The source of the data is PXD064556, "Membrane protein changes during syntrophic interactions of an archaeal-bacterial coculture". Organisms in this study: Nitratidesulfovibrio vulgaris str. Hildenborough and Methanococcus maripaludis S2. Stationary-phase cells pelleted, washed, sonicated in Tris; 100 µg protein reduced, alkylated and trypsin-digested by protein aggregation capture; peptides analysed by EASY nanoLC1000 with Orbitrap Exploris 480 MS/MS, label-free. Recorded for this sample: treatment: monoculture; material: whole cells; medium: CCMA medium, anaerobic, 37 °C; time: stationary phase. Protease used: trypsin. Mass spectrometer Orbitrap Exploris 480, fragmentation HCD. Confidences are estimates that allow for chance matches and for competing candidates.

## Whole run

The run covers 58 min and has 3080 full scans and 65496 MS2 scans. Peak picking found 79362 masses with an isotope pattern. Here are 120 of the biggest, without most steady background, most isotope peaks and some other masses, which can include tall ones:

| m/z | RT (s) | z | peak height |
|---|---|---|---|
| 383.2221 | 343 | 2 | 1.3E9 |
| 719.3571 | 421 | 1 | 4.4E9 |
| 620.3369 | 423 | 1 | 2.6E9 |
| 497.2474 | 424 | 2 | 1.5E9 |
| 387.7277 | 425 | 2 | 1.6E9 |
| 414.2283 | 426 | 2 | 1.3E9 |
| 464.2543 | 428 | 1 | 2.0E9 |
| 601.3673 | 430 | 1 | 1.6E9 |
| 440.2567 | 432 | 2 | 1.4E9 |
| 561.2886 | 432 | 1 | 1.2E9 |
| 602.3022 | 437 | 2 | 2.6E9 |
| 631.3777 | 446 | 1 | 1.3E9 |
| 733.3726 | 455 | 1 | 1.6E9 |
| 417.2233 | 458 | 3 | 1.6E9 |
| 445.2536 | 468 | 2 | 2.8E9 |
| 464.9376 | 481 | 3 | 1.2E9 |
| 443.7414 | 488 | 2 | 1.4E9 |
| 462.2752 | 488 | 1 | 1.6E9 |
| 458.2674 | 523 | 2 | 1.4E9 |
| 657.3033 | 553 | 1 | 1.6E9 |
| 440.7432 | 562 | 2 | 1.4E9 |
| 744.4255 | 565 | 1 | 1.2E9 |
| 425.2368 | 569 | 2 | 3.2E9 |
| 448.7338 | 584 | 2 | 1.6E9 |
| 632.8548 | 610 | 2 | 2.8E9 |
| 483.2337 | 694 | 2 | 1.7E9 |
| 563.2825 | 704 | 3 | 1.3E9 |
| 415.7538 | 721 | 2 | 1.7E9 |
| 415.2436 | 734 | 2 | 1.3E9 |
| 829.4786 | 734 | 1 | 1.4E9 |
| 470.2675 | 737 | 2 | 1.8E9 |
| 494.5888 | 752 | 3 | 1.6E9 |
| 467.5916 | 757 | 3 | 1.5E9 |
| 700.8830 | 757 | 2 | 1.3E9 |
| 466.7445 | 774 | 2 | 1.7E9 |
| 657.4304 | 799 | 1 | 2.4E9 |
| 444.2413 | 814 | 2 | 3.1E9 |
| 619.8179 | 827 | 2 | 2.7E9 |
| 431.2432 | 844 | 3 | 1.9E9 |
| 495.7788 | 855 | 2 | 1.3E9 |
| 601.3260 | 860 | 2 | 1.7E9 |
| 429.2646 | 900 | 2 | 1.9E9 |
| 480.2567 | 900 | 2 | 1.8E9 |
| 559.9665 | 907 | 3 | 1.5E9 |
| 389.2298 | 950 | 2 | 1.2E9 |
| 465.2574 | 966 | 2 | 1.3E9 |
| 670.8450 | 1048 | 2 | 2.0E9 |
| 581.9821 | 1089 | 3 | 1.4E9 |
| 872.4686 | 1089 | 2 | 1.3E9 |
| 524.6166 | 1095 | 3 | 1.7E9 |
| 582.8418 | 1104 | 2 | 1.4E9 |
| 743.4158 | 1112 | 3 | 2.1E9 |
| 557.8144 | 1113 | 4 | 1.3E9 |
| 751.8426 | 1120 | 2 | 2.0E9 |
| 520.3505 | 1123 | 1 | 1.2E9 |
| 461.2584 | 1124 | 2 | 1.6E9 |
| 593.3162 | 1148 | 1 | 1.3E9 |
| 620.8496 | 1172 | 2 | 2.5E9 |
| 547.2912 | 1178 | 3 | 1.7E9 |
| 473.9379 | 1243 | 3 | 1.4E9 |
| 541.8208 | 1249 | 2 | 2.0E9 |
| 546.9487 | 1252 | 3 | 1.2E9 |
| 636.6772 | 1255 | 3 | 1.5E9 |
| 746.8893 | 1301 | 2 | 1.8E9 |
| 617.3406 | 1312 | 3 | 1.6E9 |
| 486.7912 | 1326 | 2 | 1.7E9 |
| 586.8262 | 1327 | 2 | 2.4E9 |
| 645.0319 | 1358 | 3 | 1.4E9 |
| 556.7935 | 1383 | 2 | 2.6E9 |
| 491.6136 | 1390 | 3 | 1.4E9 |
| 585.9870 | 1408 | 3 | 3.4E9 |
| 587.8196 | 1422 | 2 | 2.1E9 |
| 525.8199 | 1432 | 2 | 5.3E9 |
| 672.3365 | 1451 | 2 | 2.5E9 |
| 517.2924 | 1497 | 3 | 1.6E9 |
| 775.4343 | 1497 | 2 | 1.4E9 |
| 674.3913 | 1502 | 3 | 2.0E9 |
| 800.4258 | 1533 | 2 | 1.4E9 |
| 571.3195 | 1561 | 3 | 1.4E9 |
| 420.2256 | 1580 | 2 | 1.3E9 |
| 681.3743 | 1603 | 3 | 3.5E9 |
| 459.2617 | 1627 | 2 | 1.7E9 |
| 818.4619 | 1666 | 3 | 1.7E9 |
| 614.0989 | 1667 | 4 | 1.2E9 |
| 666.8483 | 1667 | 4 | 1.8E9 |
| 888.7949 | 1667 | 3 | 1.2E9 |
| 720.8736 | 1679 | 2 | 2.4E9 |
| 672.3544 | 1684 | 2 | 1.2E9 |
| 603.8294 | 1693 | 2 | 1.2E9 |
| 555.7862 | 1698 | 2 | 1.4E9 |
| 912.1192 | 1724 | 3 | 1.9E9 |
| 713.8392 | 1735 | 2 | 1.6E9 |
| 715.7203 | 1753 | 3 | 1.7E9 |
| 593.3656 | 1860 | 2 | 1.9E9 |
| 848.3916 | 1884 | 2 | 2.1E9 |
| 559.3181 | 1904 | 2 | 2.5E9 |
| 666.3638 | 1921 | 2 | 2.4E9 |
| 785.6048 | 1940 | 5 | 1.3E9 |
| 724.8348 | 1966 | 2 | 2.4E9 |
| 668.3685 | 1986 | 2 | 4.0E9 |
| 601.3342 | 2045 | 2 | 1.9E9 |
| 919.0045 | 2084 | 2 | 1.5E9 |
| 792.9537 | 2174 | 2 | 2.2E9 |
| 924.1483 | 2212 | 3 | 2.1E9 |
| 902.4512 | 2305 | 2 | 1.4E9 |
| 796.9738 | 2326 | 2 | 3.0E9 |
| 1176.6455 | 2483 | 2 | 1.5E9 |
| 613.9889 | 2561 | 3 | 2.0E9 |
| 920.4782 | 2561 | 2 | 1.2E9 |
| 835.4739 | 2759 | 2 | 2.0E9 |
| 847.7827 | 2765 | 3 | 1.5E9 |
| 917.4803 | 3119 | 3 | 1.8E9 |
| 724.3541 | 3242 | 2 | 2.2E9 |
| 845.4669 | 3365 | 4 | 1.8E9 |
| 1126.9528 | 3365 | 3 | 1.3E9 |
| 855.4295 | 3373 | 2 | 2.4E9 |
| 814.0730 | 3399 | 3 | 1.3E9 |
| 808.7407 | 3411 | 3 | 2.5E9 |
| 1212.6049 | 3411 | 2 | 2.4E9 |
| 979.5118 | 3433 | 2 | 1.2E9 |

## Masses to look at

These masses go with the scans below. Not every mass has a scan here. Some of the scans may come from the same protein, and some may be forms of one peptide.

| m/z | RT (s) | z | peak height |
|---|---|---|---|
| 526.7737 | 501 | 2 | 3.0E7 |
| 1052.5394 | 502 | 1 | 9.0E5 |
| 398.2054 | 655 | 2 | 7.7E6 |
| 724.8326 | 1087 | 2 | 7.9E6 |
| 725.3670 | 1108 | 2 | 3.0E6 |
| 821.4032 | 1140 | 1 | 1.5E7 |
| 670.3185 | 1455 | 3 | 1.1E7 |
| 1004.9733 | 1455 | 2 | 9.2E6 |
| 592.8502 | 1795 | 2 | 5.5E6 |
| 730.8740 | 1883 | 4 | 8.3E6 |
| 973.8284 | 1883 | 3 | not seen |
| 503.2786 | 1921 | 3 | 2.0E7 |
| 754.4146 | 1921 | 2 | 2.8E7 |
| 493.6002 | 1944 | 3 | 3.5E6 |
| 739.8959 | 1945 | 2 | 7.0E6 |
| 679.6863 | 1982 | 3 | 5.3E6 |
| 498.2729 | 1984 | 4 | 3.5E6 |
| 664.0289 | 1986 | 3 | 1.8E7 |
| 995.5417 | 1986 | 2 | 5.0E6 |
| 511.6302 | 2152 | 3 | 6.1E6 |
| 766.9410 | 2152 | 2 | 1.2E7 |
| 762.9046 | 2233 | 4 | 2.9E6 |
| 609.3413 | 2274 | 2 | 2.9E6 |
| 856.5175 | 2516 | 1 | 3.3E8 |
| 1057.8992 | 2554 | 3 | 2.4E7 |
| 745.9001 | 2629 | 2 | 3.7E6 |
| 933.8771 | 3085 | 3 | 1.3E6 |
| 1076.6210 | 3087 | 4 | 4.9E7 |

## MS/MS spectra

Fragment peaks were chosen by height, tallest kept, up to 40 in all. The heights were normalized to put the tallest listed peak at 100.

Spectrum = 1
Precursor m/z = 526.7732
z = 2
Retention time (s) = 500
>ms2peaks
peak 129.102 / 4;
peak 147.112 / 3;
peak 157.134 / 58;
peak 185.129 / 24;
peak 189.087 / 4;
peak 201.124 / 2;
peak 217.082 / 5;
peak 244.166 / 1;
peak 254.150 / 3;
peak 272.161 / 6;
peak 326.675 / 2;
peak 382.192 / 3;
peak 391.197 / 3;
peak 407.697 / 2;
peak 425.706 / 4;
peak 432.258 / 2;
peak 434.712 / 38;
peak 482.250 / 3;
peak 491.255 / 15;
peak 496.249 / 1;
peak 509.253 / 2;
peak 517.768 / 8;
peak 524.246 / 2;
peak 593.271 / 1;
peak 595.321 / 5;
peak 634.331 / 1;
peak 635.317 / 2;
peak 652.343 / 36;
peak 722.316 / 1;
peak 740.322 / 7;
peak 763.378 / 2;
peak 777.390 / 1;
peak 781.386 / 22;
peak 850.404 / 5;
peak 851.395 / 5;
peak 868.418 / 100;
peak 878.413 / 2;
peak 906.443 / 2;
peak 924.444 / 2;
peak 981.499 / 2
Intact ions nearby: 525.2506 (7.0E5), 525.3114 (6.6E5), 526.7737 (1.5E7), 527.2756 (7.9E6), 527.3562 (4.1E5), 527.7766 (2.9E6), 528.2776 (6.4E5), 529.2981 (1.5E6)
Matched peaks:
- y1 +K, 147.112
- y3 +RE, 432.258
- y4 +Y, 595.321
- y5 +G, 652.343
- y5^2, 326.675
- y6 +E, 781.386
- y6^2, 391.197
- y7 +S, 868.418
- y7^2, 434.712
- y8 +L, 981.499
- y8^2, 491.255
- b2 +AL, 185.129
- b3 +S, 272.161
- b7, 777.390
- y1-H2O, 129.102
- y5-H2O, 634.331
- y5-NH3, 635.317
- y6-H2O, 763.378
- y6-H2O^2, 382.192
- y7-H2O, 850.404
- y7-NH3, 851.395
- y7-H2O^2, 425.706
- y8-H2O^2, 482.250
- b3-H2O, 254.150
- a2, 157.134
- a3, 244.166
- prec-H2O^2, 517.768
- int(SE-CO), 189.087
- int(LS), 201.124
- int(SE), 217.082
Putative peptide: ALSEGYREK 99%
Source protein: 4Fe-4S ferredoxin-type domain-containing protein (MMP0808, Q6LZ21)

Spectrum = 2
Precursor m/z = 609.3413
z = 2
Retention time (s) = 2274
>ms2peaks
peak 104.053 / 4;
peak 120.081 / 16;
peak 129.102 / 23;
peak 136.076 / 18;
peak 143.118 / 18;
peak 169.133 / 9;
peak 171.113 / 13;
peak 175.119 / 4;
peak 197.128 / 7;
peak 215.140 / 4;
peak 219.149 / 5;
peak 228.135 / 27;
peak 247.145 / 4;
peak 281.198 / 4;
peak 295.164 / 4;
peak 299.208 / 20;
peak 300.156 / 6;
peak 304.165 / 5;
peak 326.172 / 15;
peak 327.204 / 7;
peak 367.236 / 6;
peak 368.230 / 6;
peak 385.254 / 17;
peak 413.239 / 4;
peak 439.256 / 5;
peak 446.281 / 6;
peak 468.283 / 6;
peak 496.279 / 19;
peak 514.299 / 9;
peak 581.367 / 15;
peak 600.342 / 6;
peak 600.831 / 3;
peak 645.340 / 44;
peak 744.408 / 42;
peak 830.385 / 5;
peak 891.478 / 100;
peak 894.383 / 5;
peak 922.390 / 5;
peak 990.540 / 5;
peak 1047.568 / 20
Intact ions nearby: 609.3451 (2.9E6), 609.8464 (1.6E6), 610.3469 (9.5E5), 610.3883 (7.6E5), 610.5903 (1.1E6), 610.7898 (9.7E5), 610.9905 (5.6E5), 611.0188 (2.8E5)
Matched peaks:
- y1 +R, 175.119
- y3 +PL, 385.254
- y4 +E, 514.299
- y5 +M, 645.340
- y6 +V, 744.408
- y7 +F, 891.478
- y8 +V, 990.540
- y9 +G, 1047.568
- b2 +GL, 171.113
- b3 +G, 228.135
- b4 +V, 327.204
- y3-NH3, 368.230
- a2, 143.118
- a4, 299.208
- prec-NH3^2, 600.831
- int(VF-CO), 219.149
- int(VF), 247.145
- int(GVF), 304.165
- M immonium, 104.053
- F immonium, 120.081
Putative peptide: GLGVFVMEPLR 99%
Source protein: 4Fe-4S ferredoxin-type domain-containing protein (MMP0808, Q6LZ21)

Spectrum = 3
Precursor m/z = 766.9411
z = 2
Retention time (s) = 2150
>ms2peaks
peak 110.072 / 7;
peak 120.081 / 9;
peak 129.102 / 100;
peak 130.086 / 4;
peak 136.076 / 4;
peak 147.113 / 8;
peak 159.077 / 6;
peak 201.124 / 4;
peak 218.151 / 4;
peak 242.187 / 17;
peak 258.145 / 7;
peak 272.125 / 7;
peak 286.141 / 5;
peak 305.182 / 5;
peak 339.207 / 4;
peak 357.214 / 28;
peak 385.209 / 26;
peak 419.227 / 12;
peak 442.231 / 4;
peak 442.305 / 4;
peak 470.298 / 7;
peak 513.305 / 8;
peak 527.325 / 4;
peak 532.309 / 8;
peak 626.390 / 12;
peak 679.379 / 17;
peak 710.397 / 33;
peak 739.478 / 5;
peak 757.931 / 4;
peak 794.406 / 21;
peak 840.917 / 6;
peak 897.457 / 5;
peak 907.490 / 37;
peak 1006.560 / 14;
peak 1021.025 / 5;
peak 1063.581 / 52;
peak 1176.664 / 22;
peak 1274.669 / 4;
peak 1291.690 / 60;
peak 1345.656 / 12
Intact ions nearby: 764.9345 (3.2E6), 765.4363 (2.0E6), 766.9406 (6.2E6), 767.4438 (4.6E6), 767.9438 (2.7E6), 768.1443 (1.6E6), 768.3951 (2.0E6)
Matched peaks:
- y1 +K, 147.113
- y2 +A, 218.151
- y3 +S, 305.182
- y4 +N, 419.227
- y5 +L, 532.309
- y6 +F, 679.379
- y7 +D, 794.406
- y8 +I, 907.490
- y9 +V, 1006.560
- y10 +G, 1063.581
- y11 +L, 1176.664
- y12 +D, 1291.690
- y13^2 +K, 710.397
- b2 +IK, 242.187
- b3 +D, 357.214
- b4 +L, 470.298
- b5 +G, 527.325
- b6 +V, 626.390
- b7 +I, 739.478
- y1-H2O, 129.102
- y1-NH3, 130.086
- y2-NH3, 201.124
- y12-NH3, 1274.669
- b3-H2O, 339.207
- a4, 442.305
- prec-H2O^2, 757.931
- int(SA), 159.077
- int(DLG), 286.141
- int(DLGV), 385.209
- F immonium, 120.081
Putative peptide: IKDLGVIDFLNSAK 99%
Source protein: 4Fe-4S ferredoxin-type domain-containing protein (MMP0808, Q6LZ21)

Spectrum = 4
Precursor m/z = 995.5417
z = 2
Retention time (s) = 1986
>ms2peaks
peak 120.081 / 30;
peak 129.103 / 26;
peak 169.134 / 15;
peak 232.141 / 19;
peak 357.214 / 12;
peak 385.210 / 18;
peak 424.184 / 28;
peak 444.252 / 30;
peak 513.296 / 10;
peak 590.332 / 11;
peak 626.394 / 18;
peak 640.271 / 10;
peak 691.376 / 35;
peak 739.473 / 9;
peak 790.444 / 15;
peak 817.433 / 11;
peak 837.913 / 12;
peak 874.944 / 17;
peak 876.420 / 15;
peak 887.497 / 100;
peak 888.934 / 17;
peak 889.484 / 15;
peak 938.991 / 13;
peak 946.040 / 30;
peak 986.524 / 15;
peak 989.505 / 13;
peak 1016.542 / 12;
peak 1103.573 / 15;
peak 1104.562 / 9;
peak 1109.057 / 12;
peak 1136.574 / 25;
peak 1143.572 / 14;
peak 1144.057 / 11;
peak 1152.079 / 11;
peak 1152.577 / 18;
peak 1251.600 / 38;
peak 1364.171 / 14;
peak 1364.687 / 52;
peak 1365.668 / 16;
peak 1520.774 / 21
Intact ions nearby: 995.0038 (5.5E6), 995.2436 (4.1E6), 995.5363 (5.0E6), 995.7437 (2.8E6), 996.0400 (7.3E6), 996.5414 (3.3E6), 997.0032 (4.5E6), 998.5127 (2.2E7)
Against scan 3, this peptide measures about 457.20 Da heavier. Shared peaks include scan 3's b3, b6 and b7. Shifted by that mass: that scan's y4 to 876.420 (y8 here), y5 to 989.505 (y9 here), y6 to 1136.574 (y10 here), y7 to 1251.600 (y11 here), y8 to 1364.687 (y12 here).
Matched peaks:
- y2 +GR, 232.141
- y8, 876.420
- y9 +L, 989.505
- y10 +F, 1136.574
- y11 +D, 1251.600
- y12 +I, 1364.687
- y14 +GV, 1520.774
- y15^2 +L, 817.433
- y16^2 +D, 874.944
- y17^2 +K, 938.991
- b3 +IKD, 357.214
- b6 +LGV, 626.394
- b7 +I, 739.473
- prec-H2O^2, 986.524
- int(DLGV), 385.210
- F immonium, 120.081
Putative peptide: IKDLGVIDFLNSAKEDGR 99%
Source protein: 4Fe-4S ferredoxin-type domain-containing protein (MMP0808, Q6LZ21)

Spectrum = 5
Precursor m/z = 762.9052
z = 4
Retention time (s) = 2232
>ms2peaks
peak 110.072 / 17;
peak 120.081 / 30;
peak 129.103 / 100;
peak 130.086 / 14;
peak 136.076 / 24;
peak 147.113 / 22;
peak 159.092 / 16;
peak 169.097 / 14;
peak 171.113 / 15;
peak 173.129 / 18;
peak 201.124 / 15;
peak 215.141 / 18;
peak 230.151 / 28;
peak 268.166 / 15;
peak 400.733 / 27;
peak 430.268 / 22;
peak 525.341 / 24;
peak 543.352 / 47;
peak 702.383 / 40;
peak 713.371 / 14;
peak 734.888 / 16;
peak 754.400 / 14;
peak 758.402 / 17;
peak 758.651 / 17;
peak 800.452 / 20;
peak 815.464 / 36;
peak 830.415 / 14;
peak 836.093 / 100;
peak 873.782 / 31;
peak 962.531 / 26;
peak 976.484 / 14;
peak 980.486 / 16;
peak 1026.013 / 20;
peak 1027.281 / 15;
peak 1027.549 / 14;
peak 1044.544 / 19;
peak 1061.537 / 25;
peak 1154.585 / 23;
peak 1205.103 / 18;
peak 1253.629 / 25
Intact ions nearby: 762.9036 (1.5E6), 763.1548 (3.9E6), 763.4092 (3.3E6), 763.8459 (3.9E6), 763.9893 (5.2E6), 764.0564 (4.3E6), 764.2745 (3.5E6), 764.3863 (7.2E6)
Matched peaks:
- y1 +K, 147.113
- y6, 702.383
- y7 +L, 815.464
- y8 +F, 962.531
- y16^2, 976.484
- y17^2 +V, 1026.013
- y18^2 +A, 1061.537
- y19^2 +W, 1154.585
- y20^2 +T, 1205.103
- y21^2 +P, 1253.629
- y21^3, 836.093
- y22^3 +L, 873.782
- b2 +LS, 201.124
- b4 +TK, 430.268
- b5 +L, 543.352
- y1-H2O, 129.103
- y1-NH3, 130.086
- b5-H2O, 525.341
- a2, 173.129
- prec-H2O^4, 758.402
- prec-NH3^4, 758.651
- int(AV), 171.113
- int(TK), 230.151
- F immonium, 120.081
- W immonium, 159.092
Putative peptide: LSTKLPTWAVNTREDMDKFLNAQLEK 90%
Source protein: 4Fe-4S ferredoxin-type domain-containing protein (MMP0808, Q6LZ21)

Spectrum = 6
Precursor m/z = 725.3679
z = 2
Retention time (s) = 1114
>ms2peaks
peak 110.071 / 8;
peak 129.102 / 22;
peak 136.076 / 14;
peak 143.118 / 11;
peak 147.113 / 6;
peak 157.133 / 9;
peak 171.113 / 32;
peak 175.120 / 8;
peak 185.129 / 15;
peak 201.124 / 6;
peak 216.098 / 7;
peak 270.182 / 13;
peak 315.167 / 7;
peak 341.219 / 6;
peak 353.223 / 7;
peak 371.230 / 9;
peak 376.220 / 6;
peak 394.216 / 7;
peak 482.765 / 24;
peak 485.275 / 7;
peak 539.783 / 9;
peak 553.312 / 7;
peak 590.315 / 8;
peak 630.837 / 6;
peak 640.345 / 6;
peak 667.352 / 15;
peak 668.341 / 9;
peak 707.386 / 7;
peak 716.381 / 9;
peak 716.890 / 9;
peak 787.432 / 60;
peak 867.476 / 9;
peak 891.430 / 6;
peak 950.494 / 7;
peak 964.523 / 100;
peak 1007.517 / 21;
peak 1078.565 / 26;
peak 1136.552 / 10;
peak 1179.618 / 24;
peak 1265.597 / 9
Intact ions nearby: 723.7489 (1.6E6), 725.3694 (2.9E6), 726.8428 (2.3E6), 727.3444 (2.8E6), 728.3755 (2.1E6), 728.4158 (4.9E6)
Matched peaks:
- y1 +K, 147.113
- y3 +TQ, 376.220
- y7, 787.432
- y7^2, 394.216
- y8 +Y, 950.494
- y9 +G, 1007.517
- y10 +E, 1136.552
- y11 +E, 1265.597
- b2 +IA, 185.129
- y1-H2O, 129.102
- a2, 157.133
- int(NSL), 315.167
- Y immonium, 136.076
Putative peptide: IAEEGYPNSLTQK 99%
Source protein: 4Fe-4S ferredoxin-type domain-containing protein (MMP0808, Q6LZ21)

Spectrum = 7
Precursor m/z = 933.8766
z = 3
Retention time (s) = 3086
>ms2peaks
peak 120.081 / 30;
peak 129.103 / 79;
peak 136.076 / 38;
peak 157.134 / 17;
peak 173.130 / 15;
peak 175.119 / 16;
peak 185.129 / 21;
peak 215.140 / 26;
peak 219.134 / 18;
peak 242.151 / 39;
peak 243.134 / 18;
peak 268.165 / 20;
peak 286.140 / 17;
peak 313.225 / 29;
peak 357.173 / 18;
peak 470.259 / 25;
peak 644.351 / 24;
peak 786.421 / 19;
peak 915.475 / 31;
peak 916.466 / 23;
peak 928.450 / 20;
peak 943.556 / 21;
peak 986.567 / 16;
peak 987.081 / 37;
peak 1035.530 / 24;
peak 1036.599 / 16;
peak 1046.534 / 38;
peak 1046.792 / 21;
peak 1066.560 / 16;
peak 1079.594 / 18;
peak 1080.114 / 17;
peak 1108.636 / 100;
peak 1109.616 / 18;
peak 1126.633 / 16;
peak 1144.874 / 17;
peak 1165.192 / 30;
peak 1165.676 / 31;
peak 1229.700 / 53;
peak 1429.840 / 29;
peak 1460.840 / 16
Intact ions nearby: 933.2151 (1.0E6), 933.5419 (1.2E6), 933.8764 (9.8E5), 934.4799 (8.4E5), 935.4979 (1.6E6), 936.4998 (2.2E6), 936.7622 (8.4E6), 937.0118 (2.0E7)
Matched peaks: no assignments
Putative peptide: not identified

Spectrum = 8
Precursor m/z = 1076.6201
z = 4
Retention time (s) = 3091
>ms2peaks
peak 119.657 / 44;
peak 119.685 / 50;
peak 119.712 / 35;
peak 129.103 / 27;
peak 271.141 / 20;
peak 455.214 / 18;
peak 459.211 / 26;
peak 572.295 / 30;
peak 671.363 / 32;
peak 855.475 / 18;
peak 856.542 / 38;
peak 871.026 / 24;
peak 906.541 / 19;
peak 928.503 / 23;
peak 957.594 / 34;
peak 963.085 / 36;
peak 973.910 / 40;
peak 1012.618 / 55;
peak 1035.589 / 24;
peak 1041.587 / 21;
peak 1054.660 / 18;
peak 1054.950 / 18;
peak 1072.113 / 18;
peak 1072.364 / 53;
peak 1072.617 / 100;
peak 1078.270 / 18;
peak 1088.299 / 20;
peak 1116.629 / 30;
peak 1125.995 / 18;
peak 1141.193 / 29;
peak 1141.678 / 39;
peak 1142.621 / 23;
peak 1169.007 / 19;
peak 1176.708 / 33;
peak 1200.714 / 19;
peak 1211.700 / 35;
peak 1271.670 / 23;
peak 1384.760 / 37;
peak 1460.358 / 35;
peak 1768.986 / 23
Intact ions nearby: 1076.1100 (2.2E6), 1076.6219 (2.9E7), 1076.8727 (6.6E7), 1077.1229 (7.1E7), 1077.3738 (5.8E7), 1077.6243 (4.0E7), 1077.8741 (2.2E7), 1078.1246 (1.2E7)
Matched peaks: no assignments
Putative peptide: no confident match

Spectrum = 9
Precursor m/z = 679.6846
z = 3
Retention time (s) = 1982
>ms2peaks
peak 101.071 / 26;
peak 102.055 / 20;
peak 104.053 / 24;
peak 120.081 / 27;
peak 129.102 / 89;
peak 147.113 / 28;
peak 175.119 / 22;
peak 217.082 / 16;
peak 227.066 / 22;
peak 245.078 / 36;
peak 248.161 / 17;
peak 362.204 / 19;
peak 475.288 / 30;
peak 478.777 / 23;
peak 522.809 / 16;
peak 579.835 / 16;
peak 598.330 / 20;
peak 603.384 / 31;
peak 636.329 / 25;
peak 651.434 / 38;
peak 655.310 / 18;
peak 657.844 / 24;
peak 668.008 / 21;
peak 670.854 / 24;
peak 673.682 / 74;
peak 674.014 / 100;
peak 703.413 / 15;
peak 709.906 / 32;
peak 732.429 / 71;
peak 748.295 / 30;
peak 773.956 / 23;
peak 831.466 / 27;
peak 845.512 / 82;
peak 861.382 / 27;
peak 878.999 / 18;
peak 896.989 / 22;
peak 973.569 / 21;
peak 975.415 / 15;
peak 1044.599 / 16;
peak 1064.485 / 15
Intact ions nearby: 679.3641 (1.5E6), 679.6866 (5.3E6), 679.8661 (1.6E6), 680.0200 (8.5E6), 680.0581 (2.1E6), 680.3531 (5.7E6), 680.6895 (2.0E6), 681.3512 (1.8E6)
Matched peaks:
- y1 +K, 147.113
- y2 +T, 248.161
- y3 +N, 362.204
- y4 +L, 475.288
- y5 +K, 603.384
- y6 +E, 732.429
- y7 +L, 845.512
- y8 +Q, 973.569
- y9 +A, 1044.599
- y9^2, 522.809
- y10^2 +N, 579.835
- y12^2 +FL, 709.906
- y13^2 +K, 773.956
- y14^2 +D, 831.466
- y15^2 +M, 896.989
- y15^3, 598.330
- b2 +ED, 245.078
- b9, 1064.485
- y1-H2O, 129.102
- y8-NH3^2, 478.777
- b2-H2O, 227.066
- b6-H2O, 748.295
- b7-H2O, 861.382
- a1, 102.055
- a2, 217.082
- prec-H2O^3, 673.682
- prec-NH3^3, 674.014
- Q immonium, 101.071
- M immonium, 104.053
- F immonium, 120.081
Putative peptide: EDMDKFLNAQLEKLNTK 99%
Source protein: 4Fe-4S ferredoxin-type domain-containing protein (MMP0808, Q6LZ21)

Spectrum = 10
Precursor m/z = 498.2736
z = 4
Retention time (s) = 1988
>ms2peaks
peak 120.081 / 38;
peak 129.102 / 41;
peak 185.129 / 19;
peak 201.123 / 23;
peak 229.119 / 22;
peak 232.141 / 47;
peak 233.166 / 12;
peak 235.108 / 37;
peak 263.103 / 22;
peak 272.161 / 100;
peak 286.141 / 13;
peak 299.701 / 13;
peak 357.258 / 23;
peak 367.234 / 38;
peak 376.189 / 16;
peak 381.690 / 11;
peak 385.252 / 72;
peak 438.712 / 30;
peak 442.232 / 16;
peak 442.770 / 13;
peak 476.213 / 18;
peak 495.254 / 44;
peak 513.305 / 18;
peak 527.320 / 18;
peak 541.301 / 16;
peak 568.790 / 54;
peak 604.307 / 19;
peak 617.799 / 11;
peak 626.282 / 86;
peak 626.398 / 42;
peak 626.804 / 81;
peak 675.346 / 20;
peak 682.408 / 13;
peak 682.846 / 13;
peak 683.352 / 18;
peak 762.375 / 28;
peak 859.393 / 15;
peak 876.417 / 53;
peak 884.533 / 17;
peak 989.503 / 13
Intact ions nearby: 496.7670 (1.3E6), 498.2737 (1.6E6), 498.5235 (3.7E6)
The same neutral mass as scan 4, at another charge and at about the same time. The peaks in common include scan 4's y2, y8 and y9.
Matched peaks:
- y2 +GR, 232.141
- y4 +ED, 476.213
- y5 +K, 604.307
- y6 +A, 675.346
- y7 +S, 762.375
- y7^2, 381.690
- y8 +N, 876.417
- y8^2, 438.712
- y9 +L, 989.503
- y9^2, 495.254
- y10^2 +F, 568.790
- y12^2 +ID, 682.846
- b5, 527.320
- y8-NH3, 859.393
- int(DLG), 286.141
- int(IDF), 376.189
- F immonium, 120.081
- y12^2 13C, 683.352
Putative peptide: IKDLGVIDFLNSAKEDGR 99%
Source protein: 4Fe-4S ferredoxin-type domain-containing protein (MMP0808, Q6LZ21)

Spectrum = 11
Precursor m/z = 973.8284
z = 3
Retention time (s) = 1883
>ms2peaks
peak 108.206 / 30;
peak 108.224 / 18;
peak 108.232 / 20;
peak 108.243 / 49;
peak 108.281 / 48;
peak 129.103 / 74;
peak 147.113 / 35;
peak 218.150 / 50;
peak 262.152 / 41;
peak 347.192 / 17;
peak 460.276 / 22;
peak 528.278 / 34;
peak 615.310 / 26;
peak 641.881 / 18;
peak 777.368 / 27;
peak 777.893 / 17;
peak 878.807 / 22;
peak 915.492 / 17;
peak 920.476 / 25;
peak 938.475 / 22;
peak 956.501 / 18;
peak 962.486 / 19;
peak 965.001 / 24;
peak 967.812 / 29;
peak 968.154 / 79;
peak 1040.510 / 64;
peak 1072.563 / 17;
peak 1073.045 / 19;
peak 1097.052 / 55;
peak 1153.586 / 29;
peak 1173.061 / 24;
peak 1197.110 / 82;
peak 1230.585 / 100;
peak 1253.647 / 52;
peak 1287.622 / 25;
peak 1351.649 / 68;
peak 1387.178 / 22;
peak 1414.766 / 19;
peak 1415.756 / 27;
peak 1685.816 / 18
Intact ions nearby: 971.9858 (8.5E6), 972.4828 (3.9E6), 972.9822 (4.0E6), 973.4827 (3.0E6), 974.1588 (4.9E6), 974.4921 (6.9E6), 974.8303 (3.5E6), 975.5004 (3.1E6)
Matched peaks:
- y1 +K, 147.113
- y7, 777.368
- b5, 528.278
- b6 +S, 615.310
- b26^2, 1387.178
- y1-H2O, 129.103
- prec-NH3^3, 968.154
Putative peptide: NGDKLSILGFGAMRLPTKENGSIDEEK 60%
Source protein: a variant or close relative of 4Fe-4S ferredoxin-type domain-containing protein (MMP0808, Q6LZ21), if the peptide is right

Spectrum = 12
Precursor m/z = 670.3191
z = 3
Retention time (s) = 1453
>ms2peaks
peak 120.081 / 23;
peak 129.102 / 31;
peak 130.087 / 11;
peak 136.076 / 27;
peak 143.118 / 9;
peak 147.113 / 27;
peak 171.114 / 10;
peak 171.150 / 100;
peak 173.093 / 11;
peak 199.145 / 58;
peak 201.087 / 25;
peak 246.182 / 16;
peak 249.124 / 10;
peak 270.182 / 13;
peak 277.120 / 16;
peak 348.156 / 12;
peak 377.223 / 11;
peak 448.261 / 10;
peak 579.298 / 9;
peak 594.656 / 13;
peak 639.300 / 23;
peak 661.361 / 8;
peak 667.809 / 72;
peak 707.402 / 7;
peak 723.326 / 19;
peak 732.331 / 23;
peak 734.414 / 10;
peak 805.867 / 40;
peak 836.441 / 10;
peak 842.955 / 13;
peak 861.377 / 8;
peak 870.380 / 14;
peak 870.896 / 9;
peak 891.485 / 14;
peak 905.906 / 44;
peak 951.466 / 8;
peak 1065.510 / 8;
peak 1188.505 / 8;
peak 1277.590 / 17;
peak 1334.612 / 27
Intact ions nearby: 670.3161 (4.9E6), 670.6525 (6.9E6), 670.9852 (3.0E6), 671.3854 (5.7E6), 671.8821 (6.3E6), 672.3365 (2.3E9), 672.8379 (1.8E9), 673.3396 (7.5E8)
Matched peaks:
- y1 +K, 147.113
- y2 +V, 246.182
- y3 +M, 377.223
- y4 +A, 448.261
- y5 +M, 579.298
- y6 +K, 707.402
- y7 +E, 836.441
- y8 +D, 951.466
- y9 +N, 1065.510
- y11 +PD, 1277.590
- y11^2, 639.300
- y12 +G, 1334.612
- y12^2, 667.809
- y13^2 +E, 732.331
- y14^2 +F, 805.867
- y15^2 +E, 870.380
- y16^2 +A, 905.906
- b2 +VV, 199.145
- b3 +A, 270.182
- y1-H2O, 129.102
- y1-NH3, 130.087
- y13-H2O^2, 723.326
- y15-H2O^2, 861.377
- a2, 171.150
- int(VA-CO), 143.118
- int(VA), 171.114
- int(AE-CO), 173.093
- int(AE), 201.087
- int(EF-CO), 249.124
- int(EF), 277.120
- int(AEF), 348.156
- F immonium, 120.081
Putative peptide: VVAEFEGPDNDEKMAMVK 99%
Source protein: 4Fe-4S ferredoxin-type domain-containing protein (MMP0808, Q6LZ21)

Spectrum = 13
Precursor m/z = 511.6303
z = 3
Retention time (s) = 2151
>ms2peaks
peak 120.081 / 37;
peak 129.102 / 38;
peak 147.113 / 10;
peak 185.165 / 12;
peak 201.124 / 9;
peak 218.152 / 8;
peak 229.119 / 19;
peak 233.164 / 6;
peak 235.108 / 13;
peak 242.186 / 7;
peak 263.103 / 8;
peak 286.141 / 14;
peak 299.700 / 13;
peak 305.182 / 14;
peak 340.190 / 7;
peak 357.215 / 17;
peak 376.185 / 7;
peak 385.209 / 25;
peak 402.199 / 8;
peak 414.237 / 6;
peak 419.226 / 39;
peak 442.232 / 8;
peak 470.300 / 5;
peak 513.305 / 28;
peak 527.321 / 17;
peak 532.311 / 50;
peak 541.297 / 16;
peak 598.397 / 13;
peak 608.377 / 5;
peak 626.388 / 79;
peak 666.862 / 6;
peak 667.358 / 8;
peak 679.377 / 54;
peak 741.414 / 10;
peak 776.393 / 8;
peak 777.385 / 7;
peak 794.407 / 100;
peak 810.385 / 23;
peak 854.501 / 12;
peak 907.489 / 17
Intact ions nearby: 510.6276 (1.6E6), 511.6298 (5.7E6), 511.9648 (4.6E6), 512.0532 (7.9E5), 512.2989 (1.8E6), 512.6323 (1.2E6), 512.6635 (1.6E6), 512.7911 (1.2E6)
The same neutral mass as scan 3, in a different charge state and at about the same time. Shared peaks include scan 3's y1, y2, y3, y4, y5, y6, y7 and y8.
Matched peaks:
- y1 +K, 147.113
- y2 +A, 218.152
- y3 +S, 305.182
- y4 +N, 419.226
- y5 +L, 532.311
- y6 +F, 679.377
- y6^2, 340.190
- y7 +D, 794.407
- y8 +I, 907.489
- b2 +IK, 242.186
- b3 +D, 357.215
- b4 +L, 470.300
- b5 +G, 527.321
- b6 +V, 626.388
- b8 +ID, 854.501
- y1-H2O, 129.102
- y2-NH3, 201.124
- y4-NH3, 402.199
- y7-H2O, 776.393
- y7-NH3, 777.385
- b6-H2O, 608.377
- a6, 598.397
- int(DL), 229.119
- int(DF-CO), 235.108
- int(DF), 263.103
- int(DLG), 286.141
- int(IDF), 376.185
- int(DLGV), 385.209
- int(KDLG), 414.237
- F immonium, 120.081
Putative peptide: IKDLGVIDFLNSAK 99%
Source protein: 4Fe-4S ferredoxin-type domain-containing protein (MMP0808, Q6LZ21)

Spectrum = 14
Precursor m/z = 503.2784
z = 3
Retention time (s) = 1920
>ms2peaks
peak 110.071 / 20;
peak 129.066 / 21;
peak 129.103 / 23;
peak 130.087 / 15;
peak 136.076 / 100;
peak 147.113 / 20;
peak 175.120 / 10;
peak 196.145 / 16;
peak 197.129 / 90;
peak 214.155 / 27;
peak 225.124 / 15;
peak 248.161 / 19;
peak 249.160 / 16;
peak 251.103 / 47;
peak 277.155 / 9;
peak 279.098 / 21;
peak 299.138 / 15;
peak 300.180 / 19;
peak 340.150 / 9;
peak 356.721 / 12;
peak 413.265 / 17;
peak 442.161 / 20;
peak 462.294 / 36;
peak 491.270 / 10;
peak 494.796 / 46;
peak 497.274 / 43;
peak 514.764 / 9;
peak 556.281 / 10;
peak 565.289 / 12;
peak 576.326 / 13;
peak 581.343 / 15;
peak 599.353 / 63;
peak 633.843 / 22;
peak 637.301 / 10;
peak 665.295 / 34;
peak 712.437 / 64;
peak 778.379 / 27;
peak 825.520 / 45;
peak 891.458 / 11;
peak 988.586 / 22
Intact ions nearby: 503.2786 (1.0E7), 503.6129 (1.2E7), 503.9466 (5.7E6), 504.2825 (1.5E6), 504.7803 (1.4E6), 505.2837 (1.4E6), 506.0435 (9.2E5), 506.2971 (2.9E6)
Matched peaks:
- y1 +K, 147.113
- y2 +T, 248.161
- y4 +TL, 462.294
- y5 +H, 599.353
- y5^2, 300.180
- y6 +L, 712.437
- y6^2, 356.721
- y7 +L, 825.520
- y7^2, 413.265
- y8 +Y, 988.586
- y8^2, 494.796
- y9^2 +Y, 576.326
- y10^2 +D, 633.843
- y1-H2O, 129.103
- y1-NH3, 130.087
- y5-H2O, 581.343
- b2-NH3, 225.124
- b3-NH3, 340.150
- b5-H2O, 665.295
- b6-H2O, 778.379
- b7-H2O, 891.458
- b8-H2O^2, 514.764
- b9-H2O^2, 565.289
- a2, 214.155
- prec-H2O^3, 497.274
- int(YL-CO), 249.160
- int(DY-CO), 251.103
- int(YL), 277.155
- int(DY), 279.098
- int(DYY), 442.161
- H immonium, 110.071
- Y immonium, 136.076
Putative peptide: QIDYYLLHTLTK 99%
Source protein: 4Fe-4S ferredoxin-type domain-containing protein (MMP0808, Q6LZ21)

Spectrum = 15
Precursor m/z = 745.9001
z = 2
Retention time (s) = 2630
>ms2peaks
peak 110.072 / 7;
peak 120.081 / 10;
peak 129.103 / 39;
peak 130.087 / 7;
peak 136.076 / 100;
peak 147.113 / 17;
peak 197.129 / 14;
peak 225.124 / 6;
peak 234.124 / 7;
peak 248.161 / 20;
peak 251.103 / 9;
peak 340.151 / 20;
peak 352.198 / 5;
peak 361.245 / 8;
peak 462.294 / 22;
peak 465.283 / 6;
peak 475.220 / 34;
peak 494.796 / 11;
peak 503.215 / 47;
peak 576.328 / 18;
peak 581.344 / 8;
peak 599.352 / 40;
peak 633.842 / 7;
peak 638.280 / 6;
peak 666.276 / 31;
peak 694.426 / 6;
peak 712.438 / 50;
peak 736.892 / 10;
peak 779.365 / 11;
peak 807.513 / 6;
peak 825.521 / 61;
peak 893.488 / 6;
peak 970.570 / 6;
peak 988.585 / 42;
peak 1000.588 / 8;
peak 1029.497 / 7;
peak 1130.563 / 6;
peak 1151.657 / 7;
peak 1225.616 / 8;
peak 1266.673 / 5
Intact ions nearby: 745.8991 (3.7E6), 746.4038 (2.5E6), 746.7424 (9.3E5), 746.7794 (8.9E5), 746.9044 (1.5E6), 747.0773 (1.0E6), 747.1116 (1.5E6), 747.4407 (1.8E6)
Compared with scan 14, this peptide measures about 17.03 Da lighter. Recurring here: scan 14's y4, y5, y6, y7, y8, y8^2, y9^2 and y10^2.
Matched peaks:
- y1 +K, 147.113
- y2 +T, 248.161
- y3 +L, 361.245
- y4 +T, 462.294
- y5 +H, 599.352
- y6 +L, 712.438
- y7 +L, 825.521
- y8 +Y, 988.585
- y8^2, 494.796
- y9 +Y, 1151.657
- y9^2, 576.328
- y10 +D, 1266.673
- y10^2, 633.842
- b2 +(pyro)-QI, 225.124
- b3 +D, 340.151
- b4 +Y, 503.215
- b5 +Y, 666.276
- b6 +L, 779.365
- b9 +LHT, 1130.563
- y1-H2O, 129.103
- y1-NH3, 130.087
- y5-H2O, 581.344
- y6-H2O, 694.426
- y7-H2O, 807.513
- y8-H2O, 970.570
- a2, 197.129
- a4, 475.220
- a5, 638.280
- prec-H2O^2, 736.892
- int(LHT), 352.198
- int(LLHT), 465.283
- H immonium, 110.072
- Y immonium, 136.076
Putative peptide: (pyro)-QIDYYLLHTLTK 99%
Source protein: 4Fe-4S ferredoxin-type domain-containing protein (MMP0808, Q6LZ21)

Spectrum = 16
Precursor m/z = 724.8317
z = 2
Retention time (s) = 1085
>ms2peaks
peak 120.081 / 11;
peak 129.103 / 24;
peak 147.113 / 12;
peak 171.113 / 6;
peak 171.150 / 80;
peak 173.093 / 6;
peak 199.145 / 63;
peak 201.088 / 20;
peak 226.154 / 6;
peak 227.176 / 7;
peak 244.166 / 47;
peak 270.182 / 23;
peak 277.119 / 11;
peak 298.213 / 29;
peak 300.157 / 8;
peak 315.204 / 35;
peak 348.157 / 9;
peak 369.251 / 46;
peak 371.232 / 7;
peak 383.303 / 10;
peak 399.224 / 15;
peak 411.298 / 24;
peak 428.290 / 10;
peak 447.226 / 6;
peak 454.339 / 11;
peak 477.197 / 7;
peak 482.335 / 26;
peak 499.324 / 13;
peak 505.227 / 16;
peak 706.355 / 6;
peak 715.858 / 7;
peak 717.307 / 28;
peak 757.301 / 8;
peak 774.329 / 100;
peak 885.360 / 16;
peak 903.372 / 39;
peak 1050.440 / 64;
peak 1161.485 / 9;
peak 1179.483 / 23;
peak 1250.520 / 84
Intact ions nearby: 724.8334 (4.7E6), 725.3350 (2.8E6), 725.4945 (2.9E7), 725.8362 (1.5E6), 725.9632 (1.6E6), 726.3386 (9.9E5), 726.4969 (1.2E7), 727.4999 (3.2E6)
Against scan 12, this peptide measures about 560.29 Da lighter. The peaks in common include that scan's b2, b3 and y1. Shifted by that mass: that scan's y9 to 505.227 (y4 here), y11 to 717.307 (y6 here), y12 to 774.329 (y7 here).
Matched peaks:
- y1 +K, 147.113
- y4 +NDE, 505.227
- y6 +PD, 717.307
- y7 +G, 774.329
- y8 +E, 903.372
- y9 +F, 1050.440
- y10 +E, 1179.483
- y11 +A, 1250.520
- b2 +VV, 199.145
- b3 +A, 270.182
- b4 +E, 399.224
- y1-H2O, 129.103
- y7-NH3, 757.301
- y8-H2O, 885.360
- a2, 171.150
- a4, 371.232
- int(VA), 171.113
- int(AE-CO), 173.093
- int(AE), 201.088
- int(EF), 277.119
- int(VAE), 300.157
- int(AEF), 348.157
- int(VAEF), 447.226
- int(AEFE), 477.197
- F immonium, 120.081
Putative peptide: VVAEFEGPDNDEK 99%
Source protein: 4Fe-4S ferredoxin-type domain-containing protein (MMP0808, Q6LZ21)

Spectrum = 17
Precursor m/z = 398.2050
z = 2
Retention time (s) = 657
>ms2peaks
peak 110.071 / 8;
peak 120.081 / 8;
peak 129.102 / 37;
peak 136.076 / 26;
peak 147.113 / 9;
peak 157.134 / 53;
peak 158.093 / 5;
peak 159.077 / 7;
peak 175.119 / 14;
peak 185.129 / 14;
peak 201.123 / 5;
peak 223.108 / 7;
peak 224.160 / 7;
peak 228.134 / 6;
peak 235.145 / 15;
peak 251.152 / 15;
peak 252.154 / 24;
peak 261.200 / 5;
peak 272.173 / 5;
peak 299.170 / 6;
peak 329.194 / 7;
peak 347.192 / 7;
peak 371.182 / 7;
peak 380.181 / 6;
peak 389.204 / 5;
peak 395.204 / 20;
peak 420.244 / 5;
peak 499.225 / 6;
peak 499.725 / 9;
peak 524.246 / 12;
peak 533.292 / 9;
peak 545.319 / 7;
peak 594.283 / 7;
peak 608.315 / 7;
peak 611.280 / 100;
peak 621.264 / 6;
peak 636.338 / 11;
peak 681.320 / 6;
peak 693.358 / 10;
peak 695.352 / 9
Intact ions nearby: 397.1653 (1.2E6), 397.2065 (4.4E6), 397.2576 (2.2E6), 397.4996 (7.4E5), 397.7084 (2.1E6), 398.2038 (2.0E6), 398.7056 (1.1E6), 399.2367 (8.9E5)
Compared with scan 1, the neutral mass is about 257.14 Da lighter. Shared peaks include that scan's b2. Moved by the same mass: that scan's y3 to 175.119 (y1 here), y5 to 395.204 (y3 here), y6 to 524.246 (y4 here), y7 to 611.280 (y5 here).
Matched peaks:
- y1 +R, 175.119
- y3 +GY, 395.204
- y4 +E, 524.246
- y5 +S, 611.280
- b2 +AL, 185.129
- y1-NH3, 158.093
- a2, 157.134
- int(LS), 201.123
- Y immonium, 136.076
Putative peptide: ALSEGYR 65%
Source protein: 4Fe-4S ferredoxin-type domain-containing protein (MMP0808, Q6LZ21), if the peptide is right

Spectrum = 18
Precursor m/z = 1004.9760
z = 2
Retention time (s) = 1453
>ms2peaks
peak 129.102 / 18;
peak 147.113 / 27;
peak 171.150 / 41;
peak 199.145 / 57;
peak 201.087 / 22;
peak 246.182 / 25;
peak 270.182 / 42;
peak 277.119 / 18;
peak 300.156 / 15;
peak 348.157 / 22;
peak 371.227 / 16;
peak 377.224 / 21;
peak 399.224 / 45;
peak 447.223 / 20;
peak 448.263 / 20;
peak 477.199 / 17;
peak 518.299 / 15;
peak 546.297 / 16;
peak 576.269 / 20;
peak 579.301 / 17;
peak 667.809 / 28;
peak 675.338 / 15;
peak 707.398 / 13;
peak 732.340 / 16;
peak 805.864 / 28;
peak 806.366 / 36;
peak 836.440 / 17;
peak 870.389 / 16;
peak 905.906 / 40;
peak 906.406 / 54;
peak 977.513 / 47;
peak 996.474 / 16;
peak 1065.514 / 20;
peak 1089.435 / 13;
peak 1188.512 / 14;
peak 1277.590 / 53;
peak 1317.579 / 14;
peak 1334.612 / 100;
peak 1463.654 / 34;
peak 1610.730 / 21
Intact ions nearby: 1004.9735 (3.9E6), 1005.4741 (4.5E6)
The same neutral mass as scan 12, at another charge and at about the same time. Recurring here: scan 12's y7, y9, y11, y12, y12^2, y14^2, y15^2 and y16^2.
Matched peaks:
- y1 +K, 147.113
- y2 +V, 246.182
- y3 +M, 377.224
- y4 +A, 448.263
- y5 +M, 579.301
- y6 +K, 707.398
- y7 +E, 836.440
- y9 +ND, 1065.514
- y11 +PD, 1277.590
- y12 +G, 1334.612
- y12^2, 667.809
- y13 +E, 1463.654
- y14 +F, 1610.730
- y14^2, 805.864
- y15^2 +E, 870.389
- y16^2 +A, 905.906
- b2 +VV, 199.145
- b3 +A, 270.182
- b4 +E, 399.224
- b5 +F, 546.297
- b6 +E, 675.338
- y1-H2O, 129.102
- y12-NH3, 1317.579
- a2, 171.150
- a4, 371.227
- a5, 518.299
- int(AE), 201.087
- int(EF), 277.119
- int(VAE), 300.156
- int(AEF), 348.157
- int(VAEF), 447.223
- int(AEFE), 477.199
- y14^2 13C, 806.366
- y16^2 13C, 906.406
Putative peptide: VVAEFEGPDNDEKMAMVK 99%
Source protein: 4Fe-4S ferredoxin-type domain-containing protein (MMP0808, Q6LZ21)

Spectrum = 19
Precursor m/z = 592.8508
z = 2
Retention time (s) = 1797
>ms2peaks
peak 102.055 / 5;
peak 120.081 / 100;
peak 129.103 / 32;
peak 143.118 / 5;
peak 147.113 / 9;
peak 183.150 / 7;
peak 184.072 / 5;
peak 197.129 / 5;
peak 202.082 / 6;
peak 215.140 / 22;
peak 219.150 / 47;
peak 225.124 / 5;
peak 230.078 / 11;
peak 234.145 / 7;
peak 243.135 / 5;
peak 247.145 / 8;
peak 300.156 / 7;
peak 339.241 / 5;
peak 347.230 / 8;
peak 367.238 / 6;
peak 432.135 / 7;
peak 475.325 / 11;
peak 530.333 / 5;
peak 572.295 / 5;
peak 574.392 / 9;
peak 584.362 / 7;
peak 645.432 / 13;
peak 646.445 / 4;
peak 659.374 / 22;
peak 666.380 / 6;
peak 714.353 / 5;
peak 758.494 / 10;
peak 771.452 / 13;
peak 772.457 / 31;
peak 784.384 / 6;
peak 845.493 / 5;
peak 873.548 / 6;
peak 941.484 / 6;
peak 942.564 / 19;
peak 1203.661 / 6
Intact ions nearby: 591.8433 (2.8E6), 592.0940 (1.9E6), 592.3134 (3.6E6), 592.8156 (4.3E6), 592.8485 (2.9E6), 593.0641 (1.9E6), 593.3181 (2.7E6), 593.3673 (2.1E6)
Matched peaks:
- y1 +K, 147.113
- y5, 530.333
- y6 +E, 659.374
- y7 +I, 772.457
- y9 +GL, 942.564
- b2 +EL, 243.135
- b3 +G, 300.156
- y1-H2O, 129.103
- b2-H2O, 225.124
- a1, 102.055
- a2, 215.140
Putative peptide: ELGLIEQAALK 99%
Source protein: 4Fe-4S ferredoxin-type domain-containing protein (MMP0808, Q6LZ21)
Another precursor seems to contribute: FVNDSDFPIKNSEDLAVKLSK, charge 4, m/z 592.31; its peaks: y2 234.145, b2 247.145, y3 347.230, y4 475.325, y5 574.392, y6 645.432, y8 873.548, y11 1203.661

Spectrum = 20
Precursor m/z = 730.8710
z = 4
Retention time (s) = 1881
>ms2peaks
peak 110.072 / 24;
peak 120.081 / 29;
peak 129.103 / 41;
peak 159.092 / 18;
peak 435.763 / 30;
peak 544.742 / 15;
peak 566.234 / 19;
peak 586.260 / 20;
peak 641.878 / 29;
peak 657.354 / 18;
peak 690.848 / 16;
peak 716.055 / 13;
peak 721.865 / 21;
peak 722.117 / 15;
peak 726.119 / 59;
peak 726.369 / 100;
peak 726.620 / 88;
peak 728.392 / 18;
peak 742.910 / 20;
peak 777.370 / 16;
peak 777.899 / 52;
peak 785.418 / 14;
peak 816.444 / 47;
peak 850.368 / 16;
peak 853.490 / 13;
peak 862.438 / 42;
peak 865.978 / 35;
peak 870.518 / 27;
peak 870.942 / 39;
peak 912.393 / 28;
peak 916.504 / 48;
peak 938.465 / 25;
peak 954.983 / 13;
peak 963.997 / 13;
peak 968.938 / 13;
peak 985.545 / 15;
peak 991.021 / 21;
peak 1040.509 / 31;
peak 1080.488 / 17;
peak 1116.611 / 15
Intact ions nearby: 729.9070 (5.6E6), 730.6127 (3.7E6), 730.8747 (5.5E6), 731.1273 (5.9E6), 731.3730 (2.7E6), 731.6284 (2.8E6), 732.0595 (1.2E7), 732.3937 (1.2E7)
Matched peaks:
- y7, 870.518
- y7^2, 435.763
- y11^2, 641.878
- y13^2 +SD, 742.910
- y14^2 +F, 816.444
- y15^2 +V, 865.978
- y16^2 +T, 916.504
- y20^3, 785.418
- b6, 850.368
- b8^2 +TH, 544.742
- b15^2, 912.393
- b16^2 +L, 968.938
- y7-NH3, 853.490
- b9-H2O^2, 586.260
- prec-H2O^4, 726.119
- prec-NH3^4, 726.369
- H immonium, 110.072
- F immonium, 120.081
- prec-NH3^4 13C, 726.620
Putative peptide: MRYDFHTHTVFSDGELIPSELIRR isolated at M+1 90%
Source protein: Polymerase/histidinol phosphatase N-terminal domain-containing protein (MMP0129, Q6M0Y9)

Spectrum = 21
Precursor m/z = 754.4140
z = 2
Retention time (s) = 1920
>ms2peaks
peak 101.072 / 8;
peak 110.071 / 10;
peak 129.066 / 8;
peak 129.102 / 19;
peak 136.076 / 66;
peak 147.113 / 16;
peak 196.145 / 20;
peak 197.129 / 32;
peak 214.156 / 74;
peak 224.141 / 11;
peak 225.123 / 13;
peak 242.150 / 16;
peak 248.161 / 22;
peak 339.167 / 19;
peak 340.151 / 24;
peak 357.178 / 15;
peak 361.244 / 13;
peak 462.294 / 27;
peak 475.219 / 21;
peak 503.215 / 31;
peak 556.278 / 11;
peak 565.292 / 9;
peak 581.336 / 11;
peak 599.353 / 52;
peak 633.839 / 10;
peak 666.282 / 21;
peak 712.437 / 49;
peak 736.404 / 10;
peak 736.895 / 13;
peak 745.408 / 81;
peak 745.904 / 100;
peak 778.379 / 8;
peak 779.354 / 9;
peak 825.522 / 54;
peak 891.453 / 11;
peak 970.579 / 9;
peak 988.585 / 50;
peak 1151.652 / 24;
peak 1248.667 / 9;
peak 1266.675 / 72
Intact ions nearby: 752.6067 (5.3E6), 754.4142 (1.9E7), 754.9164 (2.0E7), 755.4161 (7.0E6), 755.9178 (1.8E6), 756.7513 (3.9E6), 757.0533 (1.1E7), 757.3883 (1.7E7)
The same neutral mass as scan 14, at another charge and at about the same time. Shared peaks include scan 14's y1, y2, y4, y5, y6, y7, y8 and y10^2.
Matched peaks:
- y1 +K, 147.113
- y2 +T, 248.161
- y3 +L, 361.244
- y4 +T, 462.294
- y5 +H, 599.353
- y6 +L, 712.437
- y7 +L, 825.522
- y8 +Y, 988.585
- y9 +Y, 1151.652
- y10 +D, 1266.675
- y10^2, 633.839
- b2 +QI, 242.150
- b3 +D, 357.178
- y1-H2O, 129.102
- y5-H2O, 581.336
- y8-H2O, 970.579
- y10-H2O, 1248.667
- b2-H2O, 224.141
- b2-NH3, 225.123
- b3-H2O, 339.167
- b3-NH3, 340.151
- b4-NH3, 503.215
- b5-NH3, 666.282
- b6-H2O, 778.379
- b9-H2O^2, 565.292
- a1, 101.072
- a2, 214.156
- prec-H2O^2, 745.408
- prec-NH3^2, 745.904
- H immonium, 110.071
- Y immonium, 136.076
Putative peptide: QIDYYLLHTLTK 99%
Source protein: 4Fe-4S ferredoxin-type domain-containing protein (MMP0808, Q6LZ21)

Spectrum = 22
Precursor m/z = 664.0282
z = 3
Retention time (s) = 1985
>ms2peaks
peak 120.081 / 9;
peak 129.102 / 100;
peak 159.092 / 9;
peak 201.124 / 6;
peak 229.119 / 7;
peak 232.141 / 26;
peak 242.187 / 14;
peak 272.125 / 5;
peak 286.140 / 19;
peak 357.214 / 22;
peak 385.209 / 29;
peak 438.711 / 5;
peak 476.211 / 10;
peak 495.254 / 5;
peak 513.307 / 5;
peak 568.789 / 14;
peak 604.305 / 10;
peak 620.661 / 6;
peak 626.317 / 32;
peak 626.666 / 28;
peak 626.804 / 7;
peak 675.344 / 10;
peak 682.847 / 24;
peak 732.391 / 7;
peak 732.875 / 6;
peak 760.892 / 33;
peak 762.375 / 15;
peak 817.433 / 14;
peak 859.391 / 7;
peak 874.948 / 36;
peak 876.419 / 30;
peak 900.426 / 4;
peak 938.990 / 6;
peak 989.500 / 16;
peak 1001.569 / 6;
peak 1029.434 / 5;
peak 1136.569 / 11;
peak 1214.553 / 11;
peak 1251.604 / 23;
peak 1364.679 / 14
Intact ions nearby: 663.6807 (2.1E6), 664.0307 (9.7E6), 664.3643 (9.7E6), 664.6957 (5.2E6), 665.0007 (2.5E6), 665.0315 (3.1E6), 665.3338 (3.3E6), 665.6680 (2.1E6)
Same neutral mass as scan 10, at another charge and at about the same time. Shared peaks include scan 10's y6, y7, y8, y8^2, y9, y9^2, y10^2 and y12^2.
Matched peaks:
- y2 +GR, 232.141
- y4 +ED, 476.211
- y5 +K, 604.305
- y6 +A, 675.344
- y7 +S, 762.375
- y8 +N, 876.419
- y8^2, 438.711
- y9 +L, 989.500
- y9^2, 495.254
- y10 +F, 1136.569
- y10^2, 568.789
- y11 +D, 1251.604
- y12 +I, 1364.679
- y12^2, 682.847
- y14^2 +GV, 760.892
- y15^2 +L, 817.433
- y16^2 +D, 874.948
- y17^2 +K, 938.990
- b2 +IK, 242.187
- b3 +D, 357.214
- b9, 1001.569
- y8-NH3, 859.391
- int(DL-CO), 201.124
- int(DL), 229.119
- int(DLG), 286.140
- int(DLGV), 385.209
- F immonium, 120.081
Putative peptide: IKDLGVIDFLNSAKEDGR 99%
Source protein: 4Fe-4S ferredoxin-type domain-containing protein (MMP0808, Q6LZ21)

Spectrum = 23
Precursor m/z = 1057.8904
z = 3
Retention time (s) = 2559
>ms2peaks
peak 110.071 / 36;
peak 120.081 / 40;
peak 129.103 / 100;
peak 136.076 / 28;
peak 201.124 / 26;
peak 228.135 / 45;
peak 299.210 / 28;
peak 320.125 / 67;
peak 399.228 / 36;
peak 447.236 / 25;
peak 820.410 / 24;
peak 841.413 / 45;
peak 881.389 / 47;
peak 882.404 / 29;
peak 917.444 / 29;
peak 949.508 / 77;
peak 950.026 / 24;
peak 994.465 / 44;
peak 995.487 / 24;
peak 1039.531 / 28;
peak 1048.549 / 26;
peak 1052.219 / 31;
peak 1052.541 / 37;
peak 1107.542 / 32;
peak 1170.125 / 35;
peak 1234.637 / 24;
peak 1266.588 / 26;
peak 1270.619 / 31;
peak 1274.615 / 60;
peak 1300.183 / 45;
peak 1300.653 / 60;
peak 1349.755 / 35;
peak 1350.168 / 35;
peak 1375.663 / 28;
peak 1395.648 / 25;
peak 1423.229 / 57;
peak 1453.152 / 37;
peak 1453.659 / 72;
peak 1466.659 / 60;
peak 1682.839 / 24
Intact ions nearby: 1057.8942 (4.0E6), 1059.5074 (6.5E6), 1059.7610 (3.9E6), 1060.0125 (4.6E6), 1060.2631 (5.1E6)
Matched peaks: no assignments
Putative peptide: unassigned

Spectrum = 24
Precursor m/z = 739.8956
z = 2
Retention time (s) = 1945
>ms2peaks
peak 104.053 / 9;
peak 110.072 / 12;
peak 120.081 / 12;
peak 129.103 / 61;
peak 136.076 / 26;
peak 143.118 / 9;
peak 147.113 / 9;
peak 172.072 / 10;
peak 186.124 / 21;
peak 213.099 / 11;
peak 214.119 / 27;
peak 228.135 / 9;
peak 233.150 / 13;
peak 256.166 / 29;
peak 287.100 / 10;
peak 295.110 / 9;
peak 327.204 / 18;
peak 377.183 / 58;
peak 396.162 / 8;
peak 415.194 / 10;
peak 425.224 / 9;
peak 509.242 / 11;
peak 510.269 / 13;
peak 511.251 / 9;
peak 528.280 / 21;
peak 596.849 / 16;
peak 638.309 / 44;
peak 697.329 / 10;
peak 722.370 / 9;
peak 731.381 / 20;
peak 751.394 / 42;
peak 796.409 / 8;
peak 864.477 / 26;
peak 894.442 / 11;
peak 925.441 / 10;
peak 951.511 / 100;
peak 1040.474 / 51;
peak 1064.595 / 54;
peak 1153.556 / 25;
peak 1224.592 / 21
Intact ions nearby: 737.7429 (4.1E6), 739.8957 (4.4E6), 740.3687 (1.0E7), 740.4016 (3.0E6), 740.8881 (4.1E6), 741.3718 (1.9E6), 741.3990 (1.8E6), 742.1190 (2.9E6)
Matched peaks:
- y6, 638.309
- y7 +L, 751.394
- y8 +I, 864.477
- y9 +S, 951.511
- y10 +L, 1064.595
- y11^2 +K, 596.849
- b2 +NG, 172.072
- b3 +D, 287.100
- b4 +K, 415.194
- b5 +L, 528.280
- b5-H2O, 510.269
- b5-NH3, 511.251
- prec-NH3^2, 731.381
- M immonium, 104.053
- F immonium, 120.081
Putative peptide: NGDKLSILGFGAMR 99%
Source protein: 4Fe-4S ferredoxin-type domain-containing protein (MMP0808, Q6LZ21)
Another precursor seems to contribute: GVVAIDEVNSAFMK, charge 2, m/z 740.38; its peaks: y1 147.113, b3 256.166, b4 327.204, y3 425.224, y7 796.409, y8 925.441, y9 1040.474, y10 1153.556, y11 1224.592

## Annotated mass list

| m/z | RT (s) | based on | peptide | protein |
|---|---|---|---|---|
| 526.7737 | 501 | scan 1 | ALSEGYREK | 4Fe-4S ferredoxin-type domain-containing protein (Q6LZ21) |
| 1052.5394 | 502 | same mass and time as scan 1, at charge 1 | ALSEGYREK | 4Fe-4S ferredoxin-type domain-containing protein (Q6LZ21) |
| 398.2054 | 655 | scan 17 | ALSEGYR (uncertain) | 4Fe-4S ferredoxin-type domain-containing protein (Q6LZ21), if the peptide is right |
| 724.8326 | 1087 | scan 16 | VVAEFEGPDNDEK | 4Fe-4S ferredoxin-type domain-containing protein (Q6LZ21) |
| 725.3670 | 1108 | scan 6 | IAEEGYPNSLTQK | 4Fe-4S ferredoxin-type domain-containing protein (Q6LZ21) |
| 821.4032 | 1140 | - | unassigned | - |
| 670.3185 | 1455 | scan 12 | VVAEFEGPDNDEKMAMVK | 4Fe-4S ferredoxin-type domain-containing protein (Q6LZ21) |
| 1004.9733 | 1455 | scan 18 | VVAEFEGPDNDEKMAMVK | 4Fe-4S ferredoxin-type domain-containing protein (Q6LZ21) |
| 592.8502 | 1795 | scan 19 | ELGLIEQAALK | 4Fe-4S ferredoxin-type domain-containing protein (Q6LZ21) |
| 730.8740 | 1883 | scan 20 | MRYDFHTHTVFSDGELIPSELIRR isolated at M+1 | Polymerase/histidinol phosphatase N-terminal domain-containing protein (Q6M0Y9) |
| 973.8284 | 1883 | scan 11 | NGDKLSILGFGAMRLPTKENGSIDEEK (uncertain) | a variant or close relative of 4Fe-4S ferredoxin-type domain-containing protein (Q6LZ21), if the peptide is right |
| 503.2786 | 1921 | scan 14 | QIDYYLLHTLTK | 4Fe-4S ferredoxin-type domain-containing protein (Q6LZ21) |
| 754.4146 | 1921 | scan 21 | QIDYYLLHTLTK | 4Fe-4S ferredoxin-type domain-containing protein (Q6LZ21) |
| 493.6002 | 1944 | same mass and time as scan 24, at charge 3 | NGDKLSILGFGAMR | 4Fe-4S ferredoxin-type domain-containing protein (Q6LZ21) |
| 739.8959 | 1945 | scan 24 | NGDKLSILGFGAMR | 4Fe-4S ferredoxin-type domain-containing protein (Q6LZ21) |
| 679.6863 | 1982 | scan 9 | EDMDKFLNAQLEKLNTK | 4Fe-4S ferredoxin-type domain-containing protein (Q6LZ21) |
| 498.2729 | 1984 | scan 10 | IKDLGVIDFLNSAKEDGR | 4Fe-4S ferredoxin-type domain-containing protein (Q6LZ21) |
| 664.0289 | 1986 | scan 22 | IKDLGVIDFLNSAKEDGR | 4Fe-4S ferredoxin-type domain-containing protein (Q6LZ21) |
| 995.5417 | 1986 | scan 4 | IKDLGVIDFLNSAKEDGR | 4Fe-4S ferredoxin-type domain-containing protein (Q6LZ21) |
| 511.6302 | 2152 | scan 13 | IKDLGVIDFLNSAK | 4Fe-4S ferredoxin-type domain-containing protein (Q6LZ21) |
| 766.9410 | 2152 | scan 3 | IKDLGVIDFLNSAK | 4Fe-4S ferredoxin-type domain-containing protein (Q6LZ21) |
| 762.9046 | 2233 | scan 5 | LSTKLPTWAVNTREDMDKFLNAQLEK | 4Fe-4S ferredoxin-type domain-containing protein (Q6LZ21) |
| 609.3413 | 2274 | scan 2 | GLGVFVMEPLR | 4Fe-4S ferredoxin-type domain-containing protein (Q6LZ21) |
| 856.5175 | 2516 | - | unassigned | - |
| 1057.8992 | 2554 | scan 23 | unassigned | - |
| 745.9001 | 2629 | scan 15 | (pyro)-QIDYYLLHTLTK | 4Fe-4S ferredoxin-type domain-containing protein (Q6LZ21) |
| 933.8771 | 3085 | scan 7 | unassigned | - |
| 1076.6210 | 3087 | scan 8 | unassigned | - |

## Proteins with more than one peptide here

- Scans 1, 2, 3, 4, 5, 6, 9, 10, 12, 13, 14, 15, 16, 18, 19, 21, 22 and 24: 12 peptides of 4Fe-4S ferredoxin-type domain-containing protein (MMP0808, Q6LZ21). These scans cover residues 9-22, 69-77, 80-121, 127-144, 196-206, 264-287 and 375-392 of its 397 residues. Scans 11 and 17 may belong here too.